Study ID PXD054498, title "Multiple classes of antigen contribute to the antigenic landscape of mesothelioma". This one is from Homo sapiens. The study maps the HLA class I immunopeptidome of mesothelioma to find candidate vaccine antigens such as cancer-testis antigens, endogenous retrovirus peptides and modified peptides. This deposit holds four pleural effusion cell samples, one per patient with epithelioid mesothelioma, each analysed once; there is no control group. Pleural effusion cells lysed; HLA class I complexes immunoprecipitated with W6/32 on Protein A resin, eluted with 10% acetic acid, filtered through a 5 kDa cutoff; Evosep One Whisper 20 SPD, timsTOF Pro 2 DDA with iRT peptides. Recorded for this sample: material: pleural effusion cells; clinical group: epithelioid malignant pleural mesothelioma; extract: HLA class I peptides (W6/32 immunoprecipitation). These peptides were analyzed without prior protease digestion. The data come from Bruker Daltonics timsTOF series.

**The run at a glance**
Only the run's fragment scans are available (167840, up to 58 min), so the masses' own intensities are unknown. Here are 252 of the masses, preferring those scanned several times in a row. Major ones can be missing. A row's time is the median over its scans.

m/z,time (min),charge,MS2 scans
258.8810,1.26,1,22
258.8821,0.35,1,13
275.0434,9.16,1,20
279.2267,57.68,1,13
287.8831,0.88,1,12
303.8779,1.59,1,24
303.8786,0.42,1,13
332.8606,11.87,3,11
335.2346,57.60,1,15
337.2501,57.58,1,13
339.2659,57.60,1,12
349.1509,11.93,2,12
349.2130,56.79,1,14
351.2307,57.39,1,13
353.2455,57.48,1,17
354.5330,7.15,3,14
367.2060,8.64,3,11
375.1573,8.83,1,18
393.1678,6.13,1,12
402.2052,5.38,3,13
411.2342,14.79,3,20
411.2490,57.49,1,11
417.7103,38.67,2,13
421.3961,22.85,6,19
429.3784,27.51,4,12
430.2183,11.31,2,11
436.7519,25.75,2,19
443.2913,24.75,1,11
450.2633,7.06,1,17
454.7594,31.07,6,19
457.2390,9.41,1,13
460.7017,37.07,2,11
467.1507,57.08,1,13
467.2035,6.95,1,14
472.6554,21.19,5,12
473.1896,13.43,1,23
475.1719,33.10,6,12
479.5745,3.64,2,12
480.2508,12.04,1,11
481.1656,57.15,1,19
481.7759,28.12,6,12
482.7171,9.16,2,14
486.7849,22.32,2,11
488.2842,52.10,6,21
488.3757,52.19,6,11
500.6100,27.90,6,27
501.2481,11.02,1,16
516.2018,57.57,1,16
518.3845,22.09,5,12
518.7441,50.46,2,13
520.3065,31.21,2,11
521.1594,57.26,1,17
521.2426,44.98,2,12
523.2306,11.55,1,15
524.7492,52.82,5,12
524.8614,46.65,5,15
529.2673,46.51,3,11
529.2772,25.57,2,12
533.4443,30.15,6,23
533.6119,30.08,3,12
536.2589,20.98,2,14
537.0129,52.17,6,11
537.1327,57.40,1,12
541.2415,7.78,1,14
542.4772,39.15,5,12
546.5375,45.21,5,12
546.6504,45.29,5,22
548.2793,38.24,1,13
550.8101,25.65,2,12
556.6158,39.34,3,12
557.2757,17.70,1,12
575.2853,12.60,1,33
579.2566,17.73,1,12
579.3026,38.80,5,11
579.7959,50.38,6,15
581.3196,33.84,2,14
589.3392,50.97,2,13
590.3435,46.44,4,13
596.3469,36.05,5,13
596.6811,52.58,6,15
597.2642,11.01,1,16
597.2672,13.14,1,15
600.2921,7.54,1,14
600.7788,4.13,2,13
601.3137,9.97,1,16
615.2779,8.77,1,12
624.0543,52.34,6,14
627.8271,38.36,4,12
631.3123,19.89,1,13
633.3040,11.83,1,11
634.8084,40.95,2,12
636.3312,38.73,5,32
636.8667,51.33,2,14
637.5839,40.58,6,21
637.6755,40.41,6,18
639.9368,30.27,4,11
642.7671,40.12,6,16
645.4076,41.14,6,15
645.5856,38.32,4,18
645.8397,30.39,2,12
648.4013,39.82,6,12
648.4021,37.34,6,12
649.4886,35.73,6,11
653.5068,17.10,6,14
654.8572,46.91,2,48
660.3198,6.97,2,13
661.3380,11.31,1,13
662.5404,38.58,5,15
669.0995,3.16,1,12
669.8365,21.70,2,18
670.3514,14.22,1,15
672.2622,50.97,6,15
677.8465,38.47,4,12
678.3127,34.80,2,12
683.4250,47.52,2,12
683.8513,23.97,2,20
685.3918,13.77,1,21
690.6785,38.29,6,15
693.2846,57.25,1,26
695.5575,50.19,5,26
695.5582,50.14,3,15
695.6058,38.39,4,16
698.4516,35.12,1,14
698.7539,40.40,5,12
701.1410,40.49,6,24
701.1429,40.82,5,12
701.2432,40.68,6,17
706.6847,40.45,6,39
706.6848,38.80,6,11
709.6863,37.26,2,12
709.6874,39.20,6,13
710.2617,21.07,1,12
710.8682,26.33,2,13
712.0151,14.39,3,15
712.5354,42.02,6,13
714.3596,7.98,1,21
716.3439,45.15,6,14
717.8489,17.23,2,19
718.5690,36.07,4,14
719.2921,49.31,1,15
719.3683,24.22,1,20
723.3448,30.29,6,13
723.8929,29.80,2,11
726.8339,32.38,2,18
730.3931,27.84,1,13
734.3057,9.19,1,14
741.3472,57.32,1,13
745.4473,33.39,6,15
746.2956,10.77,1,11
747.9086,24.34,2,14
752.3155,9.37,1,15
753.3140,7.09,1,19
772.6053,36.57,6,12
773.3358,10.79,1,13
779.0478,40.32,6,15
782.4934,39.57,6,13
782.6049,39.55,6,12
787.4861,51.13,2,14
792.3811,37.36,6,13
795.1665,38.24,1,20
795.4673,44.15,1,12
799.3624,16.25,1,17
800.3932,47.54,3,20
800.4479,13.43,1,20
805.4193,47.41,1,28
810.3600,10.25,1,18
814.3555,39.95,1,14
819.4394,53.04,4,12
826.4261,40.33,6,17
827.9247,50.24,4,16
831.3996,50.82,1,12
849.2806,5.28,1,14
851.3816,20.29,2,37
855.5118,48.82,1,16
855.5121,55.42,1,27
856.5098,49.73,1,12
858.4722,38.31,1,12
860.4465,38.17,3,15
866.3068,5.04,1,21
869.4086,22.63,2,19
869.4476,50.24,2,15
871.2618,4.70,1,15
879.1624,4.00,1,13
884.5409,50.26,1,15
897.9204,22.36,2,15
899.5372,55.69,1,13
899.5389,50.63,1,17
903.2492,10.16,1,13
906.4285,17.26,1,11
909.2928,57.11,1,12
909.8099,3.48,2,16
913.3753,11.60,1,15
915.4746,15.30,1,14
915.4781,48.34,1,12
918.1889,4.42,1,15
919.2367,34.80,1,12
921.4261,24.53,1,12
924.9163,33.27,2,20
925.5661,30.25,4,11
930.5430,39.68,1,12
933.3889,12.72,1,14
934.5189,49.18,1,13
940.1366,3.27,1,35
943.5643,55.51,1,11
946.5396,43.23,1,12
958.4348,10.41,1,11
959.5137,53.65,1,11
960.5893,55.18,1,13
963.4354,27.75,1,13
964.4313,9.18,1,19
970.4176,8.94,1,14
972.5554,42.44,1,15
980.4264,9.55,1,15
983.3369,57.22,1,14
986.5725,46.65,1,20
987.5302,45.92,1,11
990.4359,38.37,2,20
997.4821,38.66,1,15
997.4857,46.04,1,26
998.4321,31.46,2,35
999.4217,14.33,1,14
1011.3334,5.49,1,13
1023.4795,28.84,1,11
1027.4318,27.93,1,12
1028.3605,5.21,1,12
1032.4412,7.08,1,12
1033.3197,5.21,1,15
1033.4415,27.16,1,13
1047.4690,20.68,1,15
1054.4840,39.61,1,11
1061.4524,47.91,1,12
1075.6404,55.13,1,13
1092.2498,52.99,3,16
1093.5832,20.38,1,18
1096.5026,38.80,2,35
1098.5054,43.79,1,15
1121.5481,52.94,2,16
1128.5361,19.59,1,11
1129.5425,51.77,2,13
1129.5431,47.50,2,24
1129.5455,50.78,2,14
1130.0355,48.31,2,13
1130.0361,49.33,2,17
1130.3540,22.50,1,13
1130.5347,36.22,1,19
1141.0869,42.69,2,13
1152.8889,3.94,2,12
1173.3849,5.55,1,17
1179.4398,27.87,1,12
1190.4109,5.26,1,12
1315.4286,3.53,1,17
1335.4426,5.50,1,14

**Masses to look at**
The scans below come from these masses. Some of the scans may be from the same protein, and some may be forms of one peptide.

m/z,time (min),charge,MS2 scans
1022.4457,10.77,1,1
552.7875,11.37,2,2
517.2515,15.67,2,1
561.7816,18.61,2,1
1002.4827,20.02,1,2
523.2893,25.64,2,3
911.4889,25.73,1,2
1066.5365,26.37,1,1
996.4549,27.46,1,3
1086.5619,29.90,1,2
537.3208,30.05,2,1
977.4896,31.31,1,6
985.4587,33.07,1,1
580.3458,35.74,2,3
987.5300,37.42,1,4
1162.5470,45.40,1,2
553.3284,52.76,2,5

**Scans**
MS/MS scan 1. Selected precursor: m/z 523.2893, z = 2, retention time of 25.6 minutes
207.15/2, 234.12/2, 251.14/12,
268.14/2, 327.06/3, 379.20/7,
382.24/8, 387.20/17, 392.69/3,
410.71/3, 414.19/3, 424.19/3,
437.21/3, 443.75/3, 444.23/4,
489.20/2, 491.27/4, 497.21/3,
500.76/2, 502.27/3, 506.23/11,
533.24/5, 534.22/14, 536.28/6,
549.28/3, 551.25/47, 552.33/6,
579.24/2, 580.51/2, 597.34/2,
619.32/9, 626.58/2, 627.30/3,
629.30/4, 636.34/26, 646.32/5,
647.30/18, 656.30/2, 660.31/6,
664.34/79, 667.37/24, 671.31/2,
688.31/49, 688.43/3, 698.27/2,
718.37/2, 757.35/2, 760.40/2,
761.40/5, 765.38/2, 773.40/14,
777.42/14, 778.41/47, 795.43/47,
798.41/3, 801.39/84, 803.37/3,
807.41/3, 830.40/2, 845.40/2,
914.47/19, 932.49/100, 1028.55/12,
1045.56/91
Matches:
* IHQDGIHIL: almost certain
Interpreted peaks: 382.24 [y3] | 667.37 [y6] | 795.43 [y7] | 932.49 [y8] | 251.14 [b2] | 379.20 [b3] | 551.25 [b5] | 664.34 [b6] | 801.39 [b7] | 914.47 [b8] | 777.42 [y7-H2O] | 778.41 [y7-NH3] | 533.24 [b5-H2O] | 534.22 [b5-NH3] | 646.32 [b6-H2O] | 647.30 [b6-NH3] | 392.69 [b7-NH3++] | 636.34 [a6] | 773.40 [a7] | 1045.56 [prec] | 414.19 [int. QDGI]

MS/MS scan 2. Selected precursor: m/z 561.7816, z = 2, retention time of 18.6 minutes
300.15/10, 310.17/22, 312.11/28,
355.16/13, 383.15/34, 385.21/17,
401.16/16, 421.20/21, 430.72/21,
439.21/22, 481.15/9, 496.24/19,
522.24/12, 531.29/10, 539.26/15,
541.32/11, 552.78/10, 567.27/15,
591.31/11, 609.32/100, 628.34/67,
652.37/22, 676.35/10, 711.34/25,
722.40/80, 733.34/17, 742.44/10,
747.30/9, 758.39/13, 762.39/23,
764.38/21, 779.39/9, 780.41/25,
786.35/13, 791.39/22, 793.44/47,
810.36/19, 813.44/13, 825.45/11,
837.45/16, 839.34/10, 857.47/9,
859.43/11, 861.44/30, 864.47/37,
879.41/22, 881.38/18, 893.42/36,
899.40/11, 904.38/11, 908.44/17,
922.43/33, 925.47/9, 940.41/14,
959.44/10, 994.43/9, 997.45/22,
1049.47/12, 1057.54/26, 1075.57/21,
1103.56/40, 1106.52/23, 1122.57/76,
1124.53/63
Matches:
* EEAAIAVEKY: almost certain
Interpreted peaks: 310.17 [y2] | 439.21 [y3] | 609.32 [y5] | 722.40 [y6] | 793.44 [y7] | 864.47 [y8] | 401.16 [b4] | 421.20 [y3-H2O] | 591.31 [y5-H2O] | 312.11 [b3-H2O] | 383.15 [b4-H2O] | 496.24 [b5-H2O] | 567.27 [b6-H2O] | 552.78 [prec-H2O++] | 300.15 [int. AVE] | 385.21 [int. EAAI]

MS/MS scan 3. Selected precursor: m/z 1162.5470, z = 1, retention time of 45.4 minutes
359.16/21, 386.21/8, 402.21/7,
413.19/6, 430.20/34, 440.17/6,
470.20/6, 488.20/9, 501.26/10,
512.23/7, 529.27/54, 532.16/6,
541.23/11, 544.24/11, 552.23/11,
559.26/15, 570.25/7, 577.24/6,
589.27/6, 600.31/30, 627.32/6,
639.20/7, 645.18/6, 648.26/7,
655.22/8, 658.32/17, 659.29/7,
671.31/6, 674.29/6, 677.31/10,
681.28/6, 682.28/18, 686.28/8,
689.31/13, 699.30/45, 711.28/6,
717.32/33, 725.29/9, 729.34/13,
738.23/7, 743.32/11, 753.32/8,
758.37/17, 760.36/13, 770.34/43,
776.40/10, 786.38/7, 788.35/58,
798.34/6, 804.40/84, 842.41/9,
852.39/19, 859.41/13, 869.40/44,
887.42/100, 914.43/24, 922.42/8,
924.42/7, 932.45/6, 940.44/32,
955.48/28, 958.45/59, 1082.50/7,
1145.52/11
Matches:
* ETQPNFAVAW: almost certain
Interpreted peaks: 804.40 [y7] | 932.45 [y8] | 359.16 [b3] | 570.25 [b5] | 717.32 [b6] | 788.35 [b7] | 887.42 [b8] | 958.45 [b9] | 552.23 [b5-H2O] | 699.30 [b6-H2O] | 770.34 [b7-H2O] | 869.40 [b8-H2O] | 940.44 [b9-H2O] | 689.31 [a6] | 760.36 [a7] | 1145.52 [prec-NH3] | 529.27 [int. PNFAV] | 600.31 [int. PNFAVA]

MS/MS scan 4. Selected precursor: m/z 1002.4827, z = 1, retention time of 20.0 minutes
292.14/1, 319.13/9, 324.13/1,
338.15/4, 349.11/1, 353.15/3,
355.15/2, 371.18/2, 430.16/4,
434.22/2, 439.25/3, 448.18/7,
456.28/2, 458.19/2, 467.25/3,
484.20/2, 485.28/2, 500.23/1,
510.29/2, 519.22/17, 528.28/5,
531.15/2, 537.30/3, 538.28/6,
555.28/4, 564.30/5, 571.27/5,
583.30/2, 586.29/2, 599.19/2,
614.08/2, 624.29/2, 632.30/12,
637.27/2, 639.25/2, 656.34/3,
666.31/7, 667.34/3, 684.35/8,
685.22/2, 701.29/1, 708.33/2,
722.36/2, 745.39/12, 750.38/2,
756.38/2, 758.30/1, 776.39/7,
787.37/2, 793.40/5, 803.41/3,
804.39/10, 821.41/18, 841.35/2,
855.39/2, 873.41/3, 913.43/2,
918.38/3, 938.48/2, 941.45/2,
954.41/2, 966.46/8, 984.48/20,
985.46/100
Matches:
* QELLAEHY: almost certain
Interpreted peaks: 319.13 [y2] | 448.18 [y3] | 519.22 [y4] | 632.30 [y5] | 745.39 [y6] | 371.18 [b3] | 684.35 [b6] | 821.41 [b7] | 467.25 [b4-NH3] | 537.30 [b5-H2O] | 538.28 [b5-NH3] | 667.34 [b6-NH3] | 803.41 [b7-H2O] | 804.39 [b7-NH3] | 793.40 [a7] | 984.48 [prec-H2O] | 985.46 [prec-NH3] | 338.15 [int. AEH]

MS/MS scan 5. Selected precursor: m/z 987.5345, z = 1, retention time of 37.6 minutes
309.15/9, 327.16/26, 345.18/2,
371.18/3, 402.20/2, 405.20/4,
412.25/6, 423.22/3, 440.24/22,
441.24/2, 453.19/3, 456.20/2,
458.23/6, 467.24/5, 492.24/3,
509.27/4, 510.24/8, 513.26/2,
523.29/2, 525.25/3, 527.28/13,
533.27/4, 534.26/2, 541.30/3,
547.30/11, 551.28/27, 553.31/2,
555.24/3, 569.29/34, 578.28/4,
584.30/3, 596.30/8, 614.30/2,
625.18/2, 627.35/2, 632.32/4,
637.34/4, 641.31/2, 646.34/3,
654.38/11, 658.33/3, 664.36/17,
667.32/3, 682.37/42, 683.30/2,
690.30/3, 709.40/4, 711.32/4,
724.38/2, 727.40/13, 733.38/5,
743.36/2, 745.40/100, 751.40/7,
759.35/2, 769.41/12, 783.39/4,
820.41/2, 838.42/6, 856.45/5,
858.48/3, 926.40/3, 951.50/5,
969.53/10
Matches:
* ELPTQISSL: almost certain
Interpreted peaks: 547.30 [y5] | 745.40 [y7] | 858.48 [y8] | 441.24 [b4] | 569.29 [b5] | 682.37 [b6] | 769.41 [b7] | 856.45 [b8] | 727.40 [y7-H2O] | 423.22 [b4-H2O] | 551.28 [b5-H2O] | 664.36 [b6-H2O] | 751.40 [b7-H2O] | 838.42 [b8-H2O] | 541.30 [a5] | 654.38 [a6] | 969.53 [prec-H2O] | 309.15 [int. PTQ-H2O] | 327.16 [int. PTQ] | 440.24 [int. LPTQ] | 527.28 [int. PTQIS] | 614.30 [int. PTQISS]

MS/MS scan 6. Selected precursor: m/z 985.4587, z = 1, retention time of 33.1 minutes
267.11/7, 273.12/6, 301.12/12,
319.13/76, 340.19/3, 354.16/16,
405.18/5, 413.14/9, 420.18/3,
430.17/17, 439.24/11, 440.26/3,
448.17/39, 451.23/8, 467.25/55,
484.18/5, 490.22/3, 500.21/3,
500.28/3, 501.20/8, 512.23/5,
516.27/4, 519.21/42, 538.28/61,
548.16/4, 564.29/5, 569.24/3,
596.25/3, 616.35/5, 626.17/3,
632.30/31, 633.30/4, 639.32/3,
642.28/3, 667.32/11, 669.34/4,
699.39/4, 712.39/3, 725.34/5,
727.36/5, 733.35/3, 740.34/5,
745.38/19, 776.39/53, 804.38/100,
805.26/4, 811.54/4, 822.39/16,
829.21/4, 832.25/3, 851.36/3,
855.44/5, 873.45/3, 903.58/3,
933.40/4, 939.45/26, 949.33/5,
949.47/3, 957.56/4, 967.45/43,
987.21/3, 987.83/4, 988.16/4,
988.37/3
Relative to scan 4, the neutral mass is about 17.02 Da lighter. The peaks in common include that scan's y2, y3, y4, y5 and y6. Moved by the same mass: that scan's b3 to 354.16, b6 to 667.32, b7 to 804.38.
Matches:
* [Gln->pyro-Glu]-QELLAEHY: almost certain
Interpreted peaks: 319.13 [y2] | 448.17 [y3] | 519.21 [y4] | 632.30 [y5] | 745.38 [y6] | 354.16 [b3] | 467.25 [b4] | 538.28 [b5] | 667.32 [b6] | 804.38 [b7] | 301.12 [y2-H2O] | 430.17 [y3-H2O] | 501.20 [y4-H2O] | 727.36 [y6-H2O] | 439.24 [a4] | 639.32 [a6] | 776.39 [a7] | 967.45 [prec-H2O] | 267.11 [int. EH] | 451.23 [int. LAEH] | 633.30 [y5 isotope]

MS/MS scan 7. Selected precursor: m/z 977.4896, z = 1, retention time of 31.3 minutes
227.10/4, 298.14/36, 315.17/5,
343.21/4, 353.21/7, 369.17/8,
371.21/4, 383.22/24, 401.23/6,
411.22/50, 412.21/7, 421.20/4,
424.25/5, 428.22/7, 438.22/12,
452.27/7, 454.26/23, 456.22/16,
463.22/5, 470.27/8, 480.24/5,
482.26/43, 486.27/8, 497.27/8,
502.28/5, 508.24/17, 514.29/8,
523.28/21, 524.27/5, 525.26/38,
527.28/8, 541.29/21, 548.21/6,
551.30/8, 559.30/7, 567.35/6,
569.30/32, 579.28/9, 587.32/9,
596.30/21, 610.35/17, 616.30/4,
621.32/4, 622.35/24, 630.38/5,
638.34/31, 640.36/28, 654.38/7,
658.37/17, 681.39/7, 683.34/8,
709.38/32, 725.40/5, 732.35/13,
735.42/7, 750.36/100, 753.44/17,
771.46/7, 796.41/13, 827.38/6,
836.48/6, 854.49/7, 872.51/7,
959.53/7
Matches:
* NIPEAIASY: almost certain
Interpreted peaks: 524.27 [y5] | 750.36 [y7] | 525.26 [b5] | 638.34 [b6] | 709.38 [b7] | 796.41 [b8] | 732.35 [y7-H2O] | 508.24 [b5-NH3] | 621.32 [b6-NH3] | 497.27 [a5] | 610.35 [a6] | 681.39 [a7] | 298.14 [int. PEA] | 411.22 [int. IPEA] | 482.26 [int. PEAIA]

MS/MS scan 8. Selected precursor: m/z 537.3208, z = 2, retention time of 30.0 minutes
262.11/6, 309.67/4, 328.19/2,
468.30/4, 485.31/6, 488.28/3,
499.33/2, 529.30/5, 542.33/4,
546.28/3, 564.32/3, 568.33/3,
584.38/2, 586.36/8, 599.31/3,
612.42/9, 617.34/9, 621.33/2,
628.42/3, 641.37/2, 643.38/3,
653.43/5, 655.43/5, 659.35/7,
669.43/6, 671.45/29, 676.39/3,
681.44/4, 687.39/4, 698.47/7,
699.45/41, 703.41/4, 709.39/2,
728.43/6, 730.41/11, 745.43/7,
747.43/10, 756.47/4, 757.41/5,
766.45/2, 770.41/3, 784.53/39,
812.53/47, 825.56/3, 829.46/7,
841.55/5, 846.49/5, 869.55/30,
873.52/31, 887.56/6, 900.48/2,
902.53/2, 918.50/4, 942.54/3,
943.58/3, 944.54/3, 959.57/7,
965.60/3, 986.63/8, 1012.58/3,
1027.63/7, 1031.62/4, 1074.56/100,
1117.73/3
Matches:
* SLKRTIIGW: almost certain
Interpreted peaks: 262.11 [y2] | 488.28 [y4] | 745.43 [y6] | 873.52 [y7] | 485.31 [b4] | 586.36 [b5] | 699.45 [b6] | 812.53 [b7] | 869.55 [b8] | 468.30 [b4-NH3] | 681.44 [b6-H2O] | 671.45 [a6] | 784.53 [a7] | 841.55 [a8] | 499.33 [int. LKRT]

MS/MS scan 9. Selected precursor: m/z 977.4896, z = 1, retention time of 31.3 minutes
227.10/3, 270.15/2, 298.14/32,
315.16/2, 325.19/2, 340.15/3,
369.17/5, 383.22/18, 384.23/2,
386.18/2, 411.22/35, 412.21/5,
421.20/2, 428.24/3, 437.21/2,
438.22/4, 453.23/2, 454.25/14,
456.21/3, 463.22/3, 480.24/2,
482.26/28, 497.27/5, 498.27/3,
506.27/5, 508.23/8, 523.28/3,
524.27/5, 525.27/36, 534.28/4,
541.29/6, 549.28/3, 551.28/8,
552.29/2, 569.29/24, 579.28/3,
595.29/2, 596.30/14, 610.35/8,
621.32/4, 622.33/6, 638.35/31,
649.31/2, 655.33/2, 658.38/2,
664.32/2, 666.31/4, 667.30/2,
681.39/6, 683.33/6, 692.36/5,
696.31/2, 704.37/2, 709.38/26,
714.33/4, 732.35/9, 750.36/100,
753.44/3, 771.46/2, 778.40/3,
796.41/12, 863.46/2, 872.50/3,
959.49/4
The same precursor as scan 7 and at about the same time. Shared peaks include that scan's b5, b6, b7, b8, y5 and y7.
Matches:
* NIPEAIASY: almost certain
Interpreted peaks: 340.15 [y3] | 453.23 [y4] | 524.27 [y5] | 750.36 [y7] | 863.46 [y8] | 325.19 [b3] | 525.27 [b5] | 638.35 [b6] | 709.38 [b7] | 796.41 [b8] | 506.27 [y5-H2O] | 732.35 [y7-H2O] | 437.21 [b4-NH3] | 508.23 [b5-NH3] | 621.32 [b6-NH3] | 692.36 [b7-NH3] | 778.40 [b8-H2O] | 497.27 [a5] | 610.35 [a6] | 681.39 [a7] | 959.49 [prec-H2O] | 227.10 [int. PE] | 298.14 [int. PEA] | 411.22 [int. IPEA] | 482.26 [int. PEAIA] | 569.29 [int. PEAIAS] | 498.27 [a5 isotope]

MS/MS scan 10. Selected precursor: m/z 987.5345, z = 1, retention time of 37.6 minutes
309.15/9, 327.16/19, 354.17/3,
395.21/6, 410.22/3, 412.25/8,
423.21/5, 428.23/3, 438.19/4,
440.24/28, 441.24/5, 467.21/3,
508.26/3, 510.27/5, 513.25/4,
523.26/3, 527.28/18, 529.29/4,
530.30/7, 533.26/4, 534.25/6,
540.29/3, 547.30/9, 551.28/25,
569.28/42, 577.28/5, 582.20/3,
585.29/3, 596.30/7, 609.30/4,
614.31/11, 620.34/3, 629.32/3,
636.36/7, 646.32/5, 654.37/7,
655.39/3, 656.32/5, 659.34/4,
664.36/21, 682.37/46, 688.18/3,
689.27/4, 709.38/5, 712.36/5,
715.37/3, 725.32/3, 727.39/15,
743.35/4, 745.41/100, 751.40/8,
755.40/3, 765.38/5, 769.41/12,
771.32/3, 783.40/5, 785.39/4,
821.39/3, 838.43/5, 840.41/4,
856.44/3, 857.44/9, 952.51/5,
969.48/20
The same precursor as scan 5 and at about the same time. The peaks in common include that scan's b5, b6, b7, b8, y5 and y7.
Matches:
* ELPTQISSL: almost certain
Interpreted peaks: 547.30 [y5] | 745.41 [y7] | 569.28 [b5] | 682.37 [b6] | 769.41 [b7] | 856.44 [b8] | 529.29 [y5-H2O] | 727.39 [y7-H2O] | 551.28 [b5-H2O] | 664.36 [b6-H2O] | 751.40 [b7-H2O] | 838.43 [b8-H2O] | 654.37 [a6] | 309.15 [int. PTQ-H2O] | 327.16 [int. PTQ] | 440.24 [int. LPTQ] | 527.28 [int. PTQIS] | 614.31 [int. PTQISS] | 441.24 [int. LPTQ isotope]

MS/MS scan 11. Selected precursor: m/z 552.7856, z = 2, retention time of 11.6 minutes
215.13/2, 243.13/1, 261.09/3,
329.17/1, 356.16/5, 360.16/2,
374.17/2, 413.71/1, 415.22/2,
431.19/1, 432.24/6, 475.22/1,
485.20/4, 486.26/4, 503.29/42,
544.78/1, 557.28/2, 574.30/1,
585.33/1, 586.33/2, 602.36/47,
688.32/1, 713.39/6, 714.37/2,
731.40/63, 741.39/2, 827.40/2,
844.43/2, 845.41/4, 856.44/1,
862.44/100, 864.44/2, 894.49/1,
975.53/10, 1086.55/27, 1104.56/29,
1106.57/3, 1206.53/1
Matches:
* EIMEVAKER: almost certain
Interpreted peaks: 432.24 [y3] | 503.29 [y4] | 602.36 [y5] | 731.40 [y6] | 862.44 [y7] | 975.53 [y8] | 243.13 [b2] | 374.17 [b3] | 415.22 [y3-NH3] | 486.26 [y4-NH3] | 585.33 [y5-NH3] | 713.39 [y6-H2O] | 714.37 [y6-NH3] | 844.43 [y7-H2O] | 845.41 [y7-NH3] | 356.16 [b3-H2O] | 485.20 [b4-H2O] | 215.13 [a2] | 1104.56 [prec] | 261.09 [int. ME] | 360.16 [int. MEV] | 431.19 [int. MEVA]

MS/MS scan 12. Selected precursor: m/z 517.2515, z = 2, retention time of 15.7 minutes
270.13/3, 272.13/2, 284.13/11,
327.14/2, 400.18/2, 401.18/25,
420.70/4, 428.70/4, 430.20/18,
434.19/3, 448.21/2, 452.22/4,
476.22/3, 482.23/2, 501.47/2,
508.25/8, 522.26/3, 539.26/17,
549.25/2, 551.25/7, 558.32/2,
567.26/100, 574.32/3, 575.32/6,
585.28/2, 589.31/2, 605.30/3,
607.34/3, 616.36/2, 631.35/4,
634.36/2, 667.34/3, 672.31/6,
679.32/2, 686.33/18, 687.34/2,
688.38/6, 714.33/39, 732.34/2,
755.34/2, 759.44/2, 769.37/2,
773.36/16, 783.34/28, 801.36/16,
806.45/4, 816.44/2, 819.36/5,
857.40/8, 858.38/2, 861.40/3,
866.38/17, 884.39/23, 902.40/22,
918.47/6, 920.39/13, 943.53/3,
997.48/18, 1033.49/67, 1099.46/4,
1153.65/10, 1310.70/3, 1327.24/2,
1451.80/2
Matches:
* DRSAHFSTL: almost certain
Interpreted peaks: 918.47 [y8] | 272.13 [b2] | 430.20 [b4] | 567.26 [b5] | 284.13 [b5++] | 714.33 [b6] | 801.36 [b7] | 401.18 [b7++] | 902.40 [b8] | 549.25 [b5-H2O] | 783.34 [b7-H2O] | 884.39 [b8-H2O] | 539.26 [a5] | 686.33 [a6] | 773.36 [a7] | 508.25 [prec-H2O++] | 1033.49 [prec] | 687.34 [a6 isotope]

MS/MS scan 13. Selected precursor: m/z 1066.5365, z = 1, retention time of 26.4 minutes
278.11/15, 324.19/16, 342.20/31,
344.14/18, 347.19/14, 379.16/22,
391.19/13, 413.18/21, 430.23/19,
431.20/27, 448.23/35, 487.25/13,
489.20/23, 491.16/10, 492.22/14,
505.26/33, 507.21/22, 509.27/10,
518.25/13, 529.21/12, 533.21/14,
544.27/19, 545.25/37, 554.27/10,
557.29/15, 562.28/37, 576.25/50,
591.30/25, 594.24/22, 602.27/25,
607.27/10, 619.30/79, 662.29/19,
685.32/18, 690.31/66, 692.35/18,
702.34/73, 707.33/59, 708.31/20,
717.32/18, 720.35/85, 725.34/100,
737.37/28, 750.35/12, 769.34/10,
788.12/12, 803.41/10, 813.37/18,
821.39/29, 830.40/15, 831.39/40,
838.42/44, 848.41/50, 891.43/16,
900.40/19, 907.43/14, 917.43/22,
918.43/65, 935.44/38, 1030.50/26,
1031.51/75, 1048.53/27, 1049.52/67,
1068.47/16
Matches:
* EVIYNTQSL: almost certain
Interpreted peaks: 347.19 [y3] | 448.23 [y4] | 562.28 [y5] | 725.34 [y6] | 838.42 [y7] | 342.20 [b3] | 505.26 [b4] | 619.30 [b5] | 720.35 [b6] | 848.41 [b7] | 935.44 [b8] | 430.23 [y4-H2O] | 544.27 [y5-H2O] | 545.25 [y5-NH3] | 707.33 [y6-H2O] | 708.31 [y6-NH3] | 821.39 [y7-NH3] | 487.25 [b4-H2O] | 602.27 [b5-NH3] | 702.34 [b6-H2O] | 830.40 [b7-H2O] | 831.39 [b7-NH3] | 917.43 [b8-H2O] | 918.43 [b8-NH3] | 591.30 [a5] | 692.35 [a6] | 907.43 [a8] | 1048.53 [prec-H2O] | 1049.52 [prec-NH3] | 278.11 [int. YN] | 379.16 [int. YNT] | 391.19 [int. IYN] | 507.21 [int. YNTQ]

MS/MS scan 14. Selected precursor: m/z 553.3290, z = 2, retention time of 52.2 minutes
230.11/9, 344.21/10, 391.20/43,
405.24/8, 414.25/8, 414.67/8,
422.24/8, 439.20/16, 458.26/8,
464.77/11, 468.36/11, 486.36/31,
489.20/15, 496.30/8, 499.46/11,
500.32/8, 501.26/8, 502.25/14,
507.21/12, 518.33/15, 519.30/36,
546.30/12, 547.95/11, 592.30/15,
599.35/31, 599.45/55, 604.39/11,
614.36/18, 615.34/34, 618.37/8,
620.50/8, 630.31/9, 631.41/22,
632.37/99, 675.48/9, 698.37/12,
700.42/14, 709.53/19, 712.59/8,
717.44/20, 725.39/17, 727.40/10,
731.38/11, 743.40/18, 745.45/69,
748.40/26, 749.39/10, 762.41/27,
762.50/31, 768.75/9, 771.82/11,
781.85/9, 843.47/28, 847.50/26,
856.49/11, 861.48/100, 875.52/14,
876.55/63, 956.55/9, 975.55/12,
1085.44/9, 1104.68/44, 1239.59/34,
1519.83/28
Matches:
* TQNYLKLLL: almost certain
Interpreted peaks: 486.36 [y4] | 599.45 [y5] | 762.50 [y6] | 876.55 [y7] | 230.11 [b2] | 507.21 [b4] | 748.40 [b6] | 861.48 [b7] | 468.36 [y4-H2O] | 489.20 [b4-H2O] | 731.38 [b6-NH3] | 843.47 [b7-H2O] | 422.24 [b7-H2O++] | 956.55 [b8-H2O] | 391.20 [int. NYL] | 518.33 [int. YLKL] | 749.39 [b6 isotope]

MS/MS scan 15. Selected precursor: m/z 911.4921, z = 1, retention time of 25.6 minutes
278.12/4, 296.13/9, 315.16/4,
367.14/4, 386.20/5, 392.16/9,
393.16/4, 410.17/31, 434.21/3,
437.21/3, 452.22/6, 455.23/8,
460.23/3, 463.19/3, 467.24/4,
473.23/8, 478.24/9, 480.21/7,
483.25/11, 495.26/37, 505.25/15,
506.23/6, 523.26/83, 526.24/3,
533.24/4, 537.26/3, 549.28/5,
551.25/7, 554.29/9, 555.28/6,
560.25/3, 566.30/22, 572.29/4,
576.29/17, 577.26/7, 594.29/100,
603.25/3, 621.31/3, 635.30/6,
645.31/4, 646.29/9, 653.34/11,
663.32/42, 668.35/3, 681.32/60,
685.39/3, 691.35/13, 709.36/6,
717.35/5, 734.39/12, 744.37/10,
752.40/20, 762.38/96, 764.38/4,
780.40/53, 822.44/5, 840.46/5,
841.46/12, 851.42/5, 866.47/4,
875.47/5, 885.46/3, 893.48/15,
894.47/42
Matches:
* AHSNLASVL: almost certain
Interpreted peaks: 840.46 [y8] | 296.13 [b3] | 410.17 [b4] | 523.26 [b5] | 594.29 [b6] | 681.32 [b7] | 780.40 [b8] | 685.39 [y7-H2O] | 822.44 [y8-H2O] | 392.16 [b4-H2O] | 505.25 [b5-H2O] | 506.23 [b5-NH3] | 576.29 [b6-H2O] | 577.26 [b6-NH3] | 663.32 [b7-H2O] | 762.38 [b8-H2O] | 495.26 [a5] | 566.30 [a6] | 653.34 [a7] | 752.40 [a8] | 893.48 [prec-H2O] | 894.47 [prec-NH3] | 315.16 [int. SNL] | 386.20 [int. SNLA] | 452.22 [int. HSNL] | 393.16 [b4-H2O isotope]

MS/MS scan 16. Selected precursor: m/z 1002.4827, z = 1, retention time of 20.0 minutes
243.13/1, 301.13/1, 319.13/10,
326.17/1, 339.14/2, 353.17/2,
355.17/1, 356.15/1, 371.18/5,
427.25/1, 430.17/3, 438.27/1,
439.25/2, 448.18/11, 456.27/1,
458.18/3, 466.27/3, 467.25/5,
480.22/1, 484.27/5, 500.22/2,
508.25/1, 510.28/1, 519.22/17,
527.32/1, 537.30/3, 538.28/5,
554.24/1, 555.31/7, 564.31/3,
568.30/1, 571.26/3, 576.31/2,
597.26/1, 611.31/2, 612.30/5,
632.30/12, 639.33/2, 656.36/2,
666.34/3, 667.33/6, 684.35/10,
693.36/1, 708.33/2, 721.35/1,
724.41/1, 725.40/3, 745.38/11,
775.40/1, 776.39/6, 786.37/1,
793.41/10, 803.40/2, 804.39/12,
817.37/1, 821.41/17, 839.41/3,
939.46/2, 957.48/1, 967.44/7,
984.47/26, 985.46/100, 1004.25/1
The same precursor as scan 4 and at about the same time. Shared peaks include that scan's b6, b7, y2, y3, y4, y5 and y6.
Matches:
* QELLAEHY: almost certain
Interpreted peaks: 319.13 [y2] | 448.18 [y3] | 519.22 [y4] | 632.30 [y5] | 745.38 [y6] | 484.27 [b4] | 555.31 [b5] | 684.35 [b6] | 821.41 [b7] | 301.13 [y2-H2O] | 430.17 [y3-H2O] | 466.27 [b4-H2O] | 467.25 [b4-NH3] | 537.30 [b5-H2O] | 538.28 [b5-NH3] | 666.34 [b6-H2O] | 667.33 [b6-NH3] | 803.40 [b7-H2O] | 804.39 [b7-NH3] | 456.27 [a4] | 527.32 [a5] | 656.36 [a6] | 793.41 [a7] | 984.47 [prec-H2O] | 985.46 [prec-NH3] | 243.13 [int. EL] | 427.25 [int. ELLA]

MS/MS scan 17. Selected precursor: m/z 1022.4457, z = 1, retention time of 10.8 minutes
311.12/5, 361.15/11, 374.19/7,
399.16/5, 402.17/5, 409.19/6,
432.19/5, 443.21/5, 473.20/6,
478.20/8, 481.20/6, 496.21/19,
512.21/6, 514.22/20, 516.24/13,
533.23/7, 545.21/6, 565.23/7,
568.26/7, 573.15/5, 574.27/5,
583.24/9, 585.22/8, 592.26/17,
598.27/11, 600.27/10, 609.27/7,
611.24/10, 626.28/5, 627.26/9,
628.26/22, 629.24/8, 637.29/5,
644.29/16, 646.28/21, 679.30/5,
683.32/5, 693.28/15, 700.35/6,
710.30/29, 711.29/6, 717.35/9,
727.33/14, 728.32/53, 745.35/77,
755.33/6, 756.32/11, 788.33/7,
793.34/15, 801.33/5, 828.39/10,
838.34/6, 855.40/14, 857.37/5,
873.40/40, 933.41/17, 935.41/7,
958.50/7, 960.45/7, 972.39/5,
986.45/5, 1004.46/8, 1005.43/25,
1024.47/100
Matches:
* TQNSTNVQM: highly likely
Interpreted peaks: 679.30 [y6] | 793.34 [y7] | 646.28 [b6] | 745.35 [b7] | 873.40 [b8] | 574.27 [y5-H2O] | 514.22 [b5-H2O] | 628.26 [b6-H2O] | 629.24 [b6-NH3] | 727.33 [b7-H2O] | 728.32 [b7-NH3] | 855.40 [b8-H2O] | 717.35 [a7] | 1004.46 [prec-H2O] | 1005.43 [prec-NH3]

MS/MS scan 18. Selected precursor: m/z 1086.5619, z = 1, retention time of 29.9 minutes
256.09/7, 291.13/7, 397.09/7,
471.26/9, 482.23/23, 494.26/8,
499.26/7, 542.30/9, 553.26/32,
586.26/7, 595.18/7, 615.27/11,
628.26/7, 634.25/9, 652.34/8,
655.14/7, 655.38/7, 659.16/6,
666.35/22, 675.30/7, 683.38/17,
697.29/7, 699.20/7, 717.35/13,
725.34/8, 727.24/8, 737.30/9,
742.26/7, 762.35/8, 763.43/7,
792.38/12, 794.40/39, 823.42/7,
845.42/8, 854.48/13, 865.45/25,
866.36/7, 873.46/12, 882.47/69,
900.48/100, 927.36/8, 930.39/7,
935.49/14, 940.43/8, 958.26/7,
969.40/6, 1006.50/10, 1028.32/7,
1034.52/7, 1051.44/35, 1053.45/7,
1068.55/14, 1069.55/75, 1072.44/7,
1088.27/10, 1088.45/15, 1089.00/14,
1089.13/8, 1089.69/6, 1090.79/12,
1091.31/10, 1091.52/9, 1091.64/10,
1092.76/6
Matches:
* NVREALQAW: almost certain
Interpreted peaks: 717.35 [y6] | 873.46 [y7] | 499.26 [b4] | 683.38 [b6] | 882.47 [b8] | 482.23 [b4-NH3] | 553.26 [b5-NH3] | 666.35 [b6-NH3] | 865.45 [b8-NH3] | 655.38 [a6] | 854.48 [a8] | 1068.55 [prec-H2O] | 1069.55 [prec-NH3]

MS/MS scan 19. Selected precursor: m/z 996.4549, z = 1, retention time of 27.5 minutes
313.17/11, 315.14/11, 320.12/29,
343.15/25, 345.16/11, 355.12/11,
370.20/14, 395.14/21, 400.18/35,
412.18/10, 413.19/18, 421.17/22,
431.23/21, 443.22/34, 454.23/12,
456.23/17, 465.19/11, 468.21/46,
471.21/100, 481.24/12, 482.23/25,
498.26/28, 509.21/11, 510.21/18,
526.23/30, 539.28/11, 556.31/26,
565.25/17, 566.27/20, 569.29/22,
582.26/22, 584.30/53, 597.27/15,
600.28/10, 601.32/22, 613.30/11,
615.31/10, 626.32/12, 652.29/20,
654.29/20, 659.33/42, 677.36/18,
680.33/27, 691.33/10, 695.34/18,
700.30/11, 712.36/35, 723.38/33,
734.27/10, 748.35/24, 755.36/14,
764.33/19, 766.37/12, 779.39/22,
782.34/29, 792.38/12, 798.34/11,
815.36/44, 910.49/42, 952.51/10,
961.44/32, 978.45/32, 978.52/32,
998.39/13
Matches:
* DVQGALQCY: highly likely
Interpreted peaks: 526.23 [y4] | 654.29 [y6] | 782.34 [y7] | 343.15 [b3] | 400.18 [b4] | 471.21 [b5] | 584.30 [b6] | 815.36 [b8] | 395.14 [y3-H2O] | 798.34 [b8-NH3] | 443.22 [a5] | 556.31 [a6] | 345.16 [int. LQC]

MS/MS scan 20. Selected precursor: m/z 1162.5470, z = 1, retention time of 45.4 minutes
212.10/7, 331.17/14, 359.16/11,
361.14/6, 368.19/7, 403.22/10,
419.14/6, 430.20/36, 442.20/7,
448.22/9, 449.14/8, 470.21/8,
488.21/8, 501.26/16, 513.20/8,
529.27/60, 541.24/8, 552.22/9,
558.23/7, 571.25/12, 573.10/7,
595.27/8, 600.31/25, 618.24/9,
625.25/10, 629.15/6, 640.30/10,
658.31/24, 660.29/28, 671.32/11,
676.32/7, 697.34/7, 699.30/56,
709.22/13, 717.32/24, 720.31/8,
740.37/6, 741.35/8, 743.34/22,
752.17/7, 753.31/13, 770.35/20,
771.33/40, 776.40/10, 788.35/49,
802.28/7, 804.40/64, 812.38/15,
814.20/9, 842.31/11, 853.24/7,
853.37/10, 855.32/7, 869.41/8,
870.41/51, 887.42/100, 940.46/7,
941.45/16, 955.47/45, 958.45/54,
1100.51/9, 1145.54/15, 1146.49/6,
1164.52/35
The same precursor as scan 3 and at about the same time. Recurring here: scan 3's b6, b7, b8, b9 and y7.
Matches:
* ETQPNFAVAW: almost certain
Interpreted peaks: 804.40 [y7] | 717.32 [b6] | 788.35 [b7] | 887.42 [b8] | 958.45 [b9] | 770.35 [b7-H2O] | 771.33 [b7-NH3] | 869.41 [b8-H2O] | 212.10 [int. PN] | 359.16 [int. PNF] | 430.20 [int. PNFA] | 529.27 [int. PNFAV] | 600.31 [int. PNFAVA]

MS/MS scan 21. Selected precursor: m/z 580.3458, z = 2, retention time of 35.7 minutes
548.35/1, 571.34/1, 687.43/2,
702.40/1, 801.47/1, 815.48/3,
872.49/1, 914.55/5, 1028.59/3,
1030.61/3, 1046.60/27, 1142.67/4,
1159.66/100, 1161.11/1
Matches:
* EVVQRFLRL: highly likely
Interpreted peaks: 548.35 [y4] | 1030.61 [y8] | 872.49 [b7] | 1028.59 [b8] | 687.43 [y5-NH3] | 815.48 [y6-NH3] | 914.55 [y7-NH3] | 571.34 [prec-H2O++]

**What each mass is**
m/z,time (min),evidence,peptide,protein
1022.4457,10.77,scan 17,TQNSTNVQM,BTG1
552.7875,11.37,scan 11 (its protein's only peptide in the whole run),EIMEVAKER,ESS2 (rests on one peptide)
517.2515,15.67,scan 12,DRSAHFSTL,OGT
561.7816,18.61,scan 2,EEAAIAVEKY,TRANK1
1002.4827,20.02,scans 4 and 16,QELLAEHY,BTG1
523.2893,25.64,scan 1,IHQDGIHIL,OGT
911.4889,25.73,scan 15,AHSNLASVL,OGT
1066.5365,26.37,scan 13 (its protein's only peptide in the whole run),EVIYNTQSL,INTS5 (rests on one peptide)
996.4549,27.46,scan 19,DVQGALQCY,OGT
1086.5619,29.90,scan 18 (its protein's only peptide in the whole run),NVREALQAW,MEN1 (rests on one peptide)
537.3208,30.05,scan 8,SLKRTIIGW,TRANK1
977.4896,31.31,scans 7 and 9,NIPEAIASY,OGT
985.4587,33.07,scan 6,[Gln->pyro-Glu]-QELLAEHY,BTG1
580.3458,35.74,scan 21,EVVQRFLRL,TRANK1
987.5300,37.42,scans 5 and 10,ELPTQISSL,RSU1
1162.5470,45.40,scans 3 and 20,ETQPNFAVAW,OGT
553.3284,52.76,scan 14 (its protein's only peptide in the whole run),TQNYLKLLL,MTMR14 (rests on one peptide)

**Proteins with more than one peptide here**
- Scans 1, 3, 7, 9, 12, 15, 19 and 20: 6 peptides of UDP-N-acetylglucosamine--peptide N-acetylglucosaminyltransferase 110 kDa subunit (OGT, O15294). These scans cover residues 72-80, 185-194, 363-371, 410-418, 444-452 and 628-636 of its 1046 residues.
- Scans 2, 8 and 21: 3 peptides of TPR and ankyrin repeat-containing protein 1 (TRANK1, O15050). These scans cover residues 356-364, 1225-1233 and 1836-1845 of its 2925 residues.
- Scans 4, 6, 16 and 17: 2 peptides of Protein BTG1 (BTG1, P62324). These scans cover residues 45-52 and 134-142 of its 171 residues.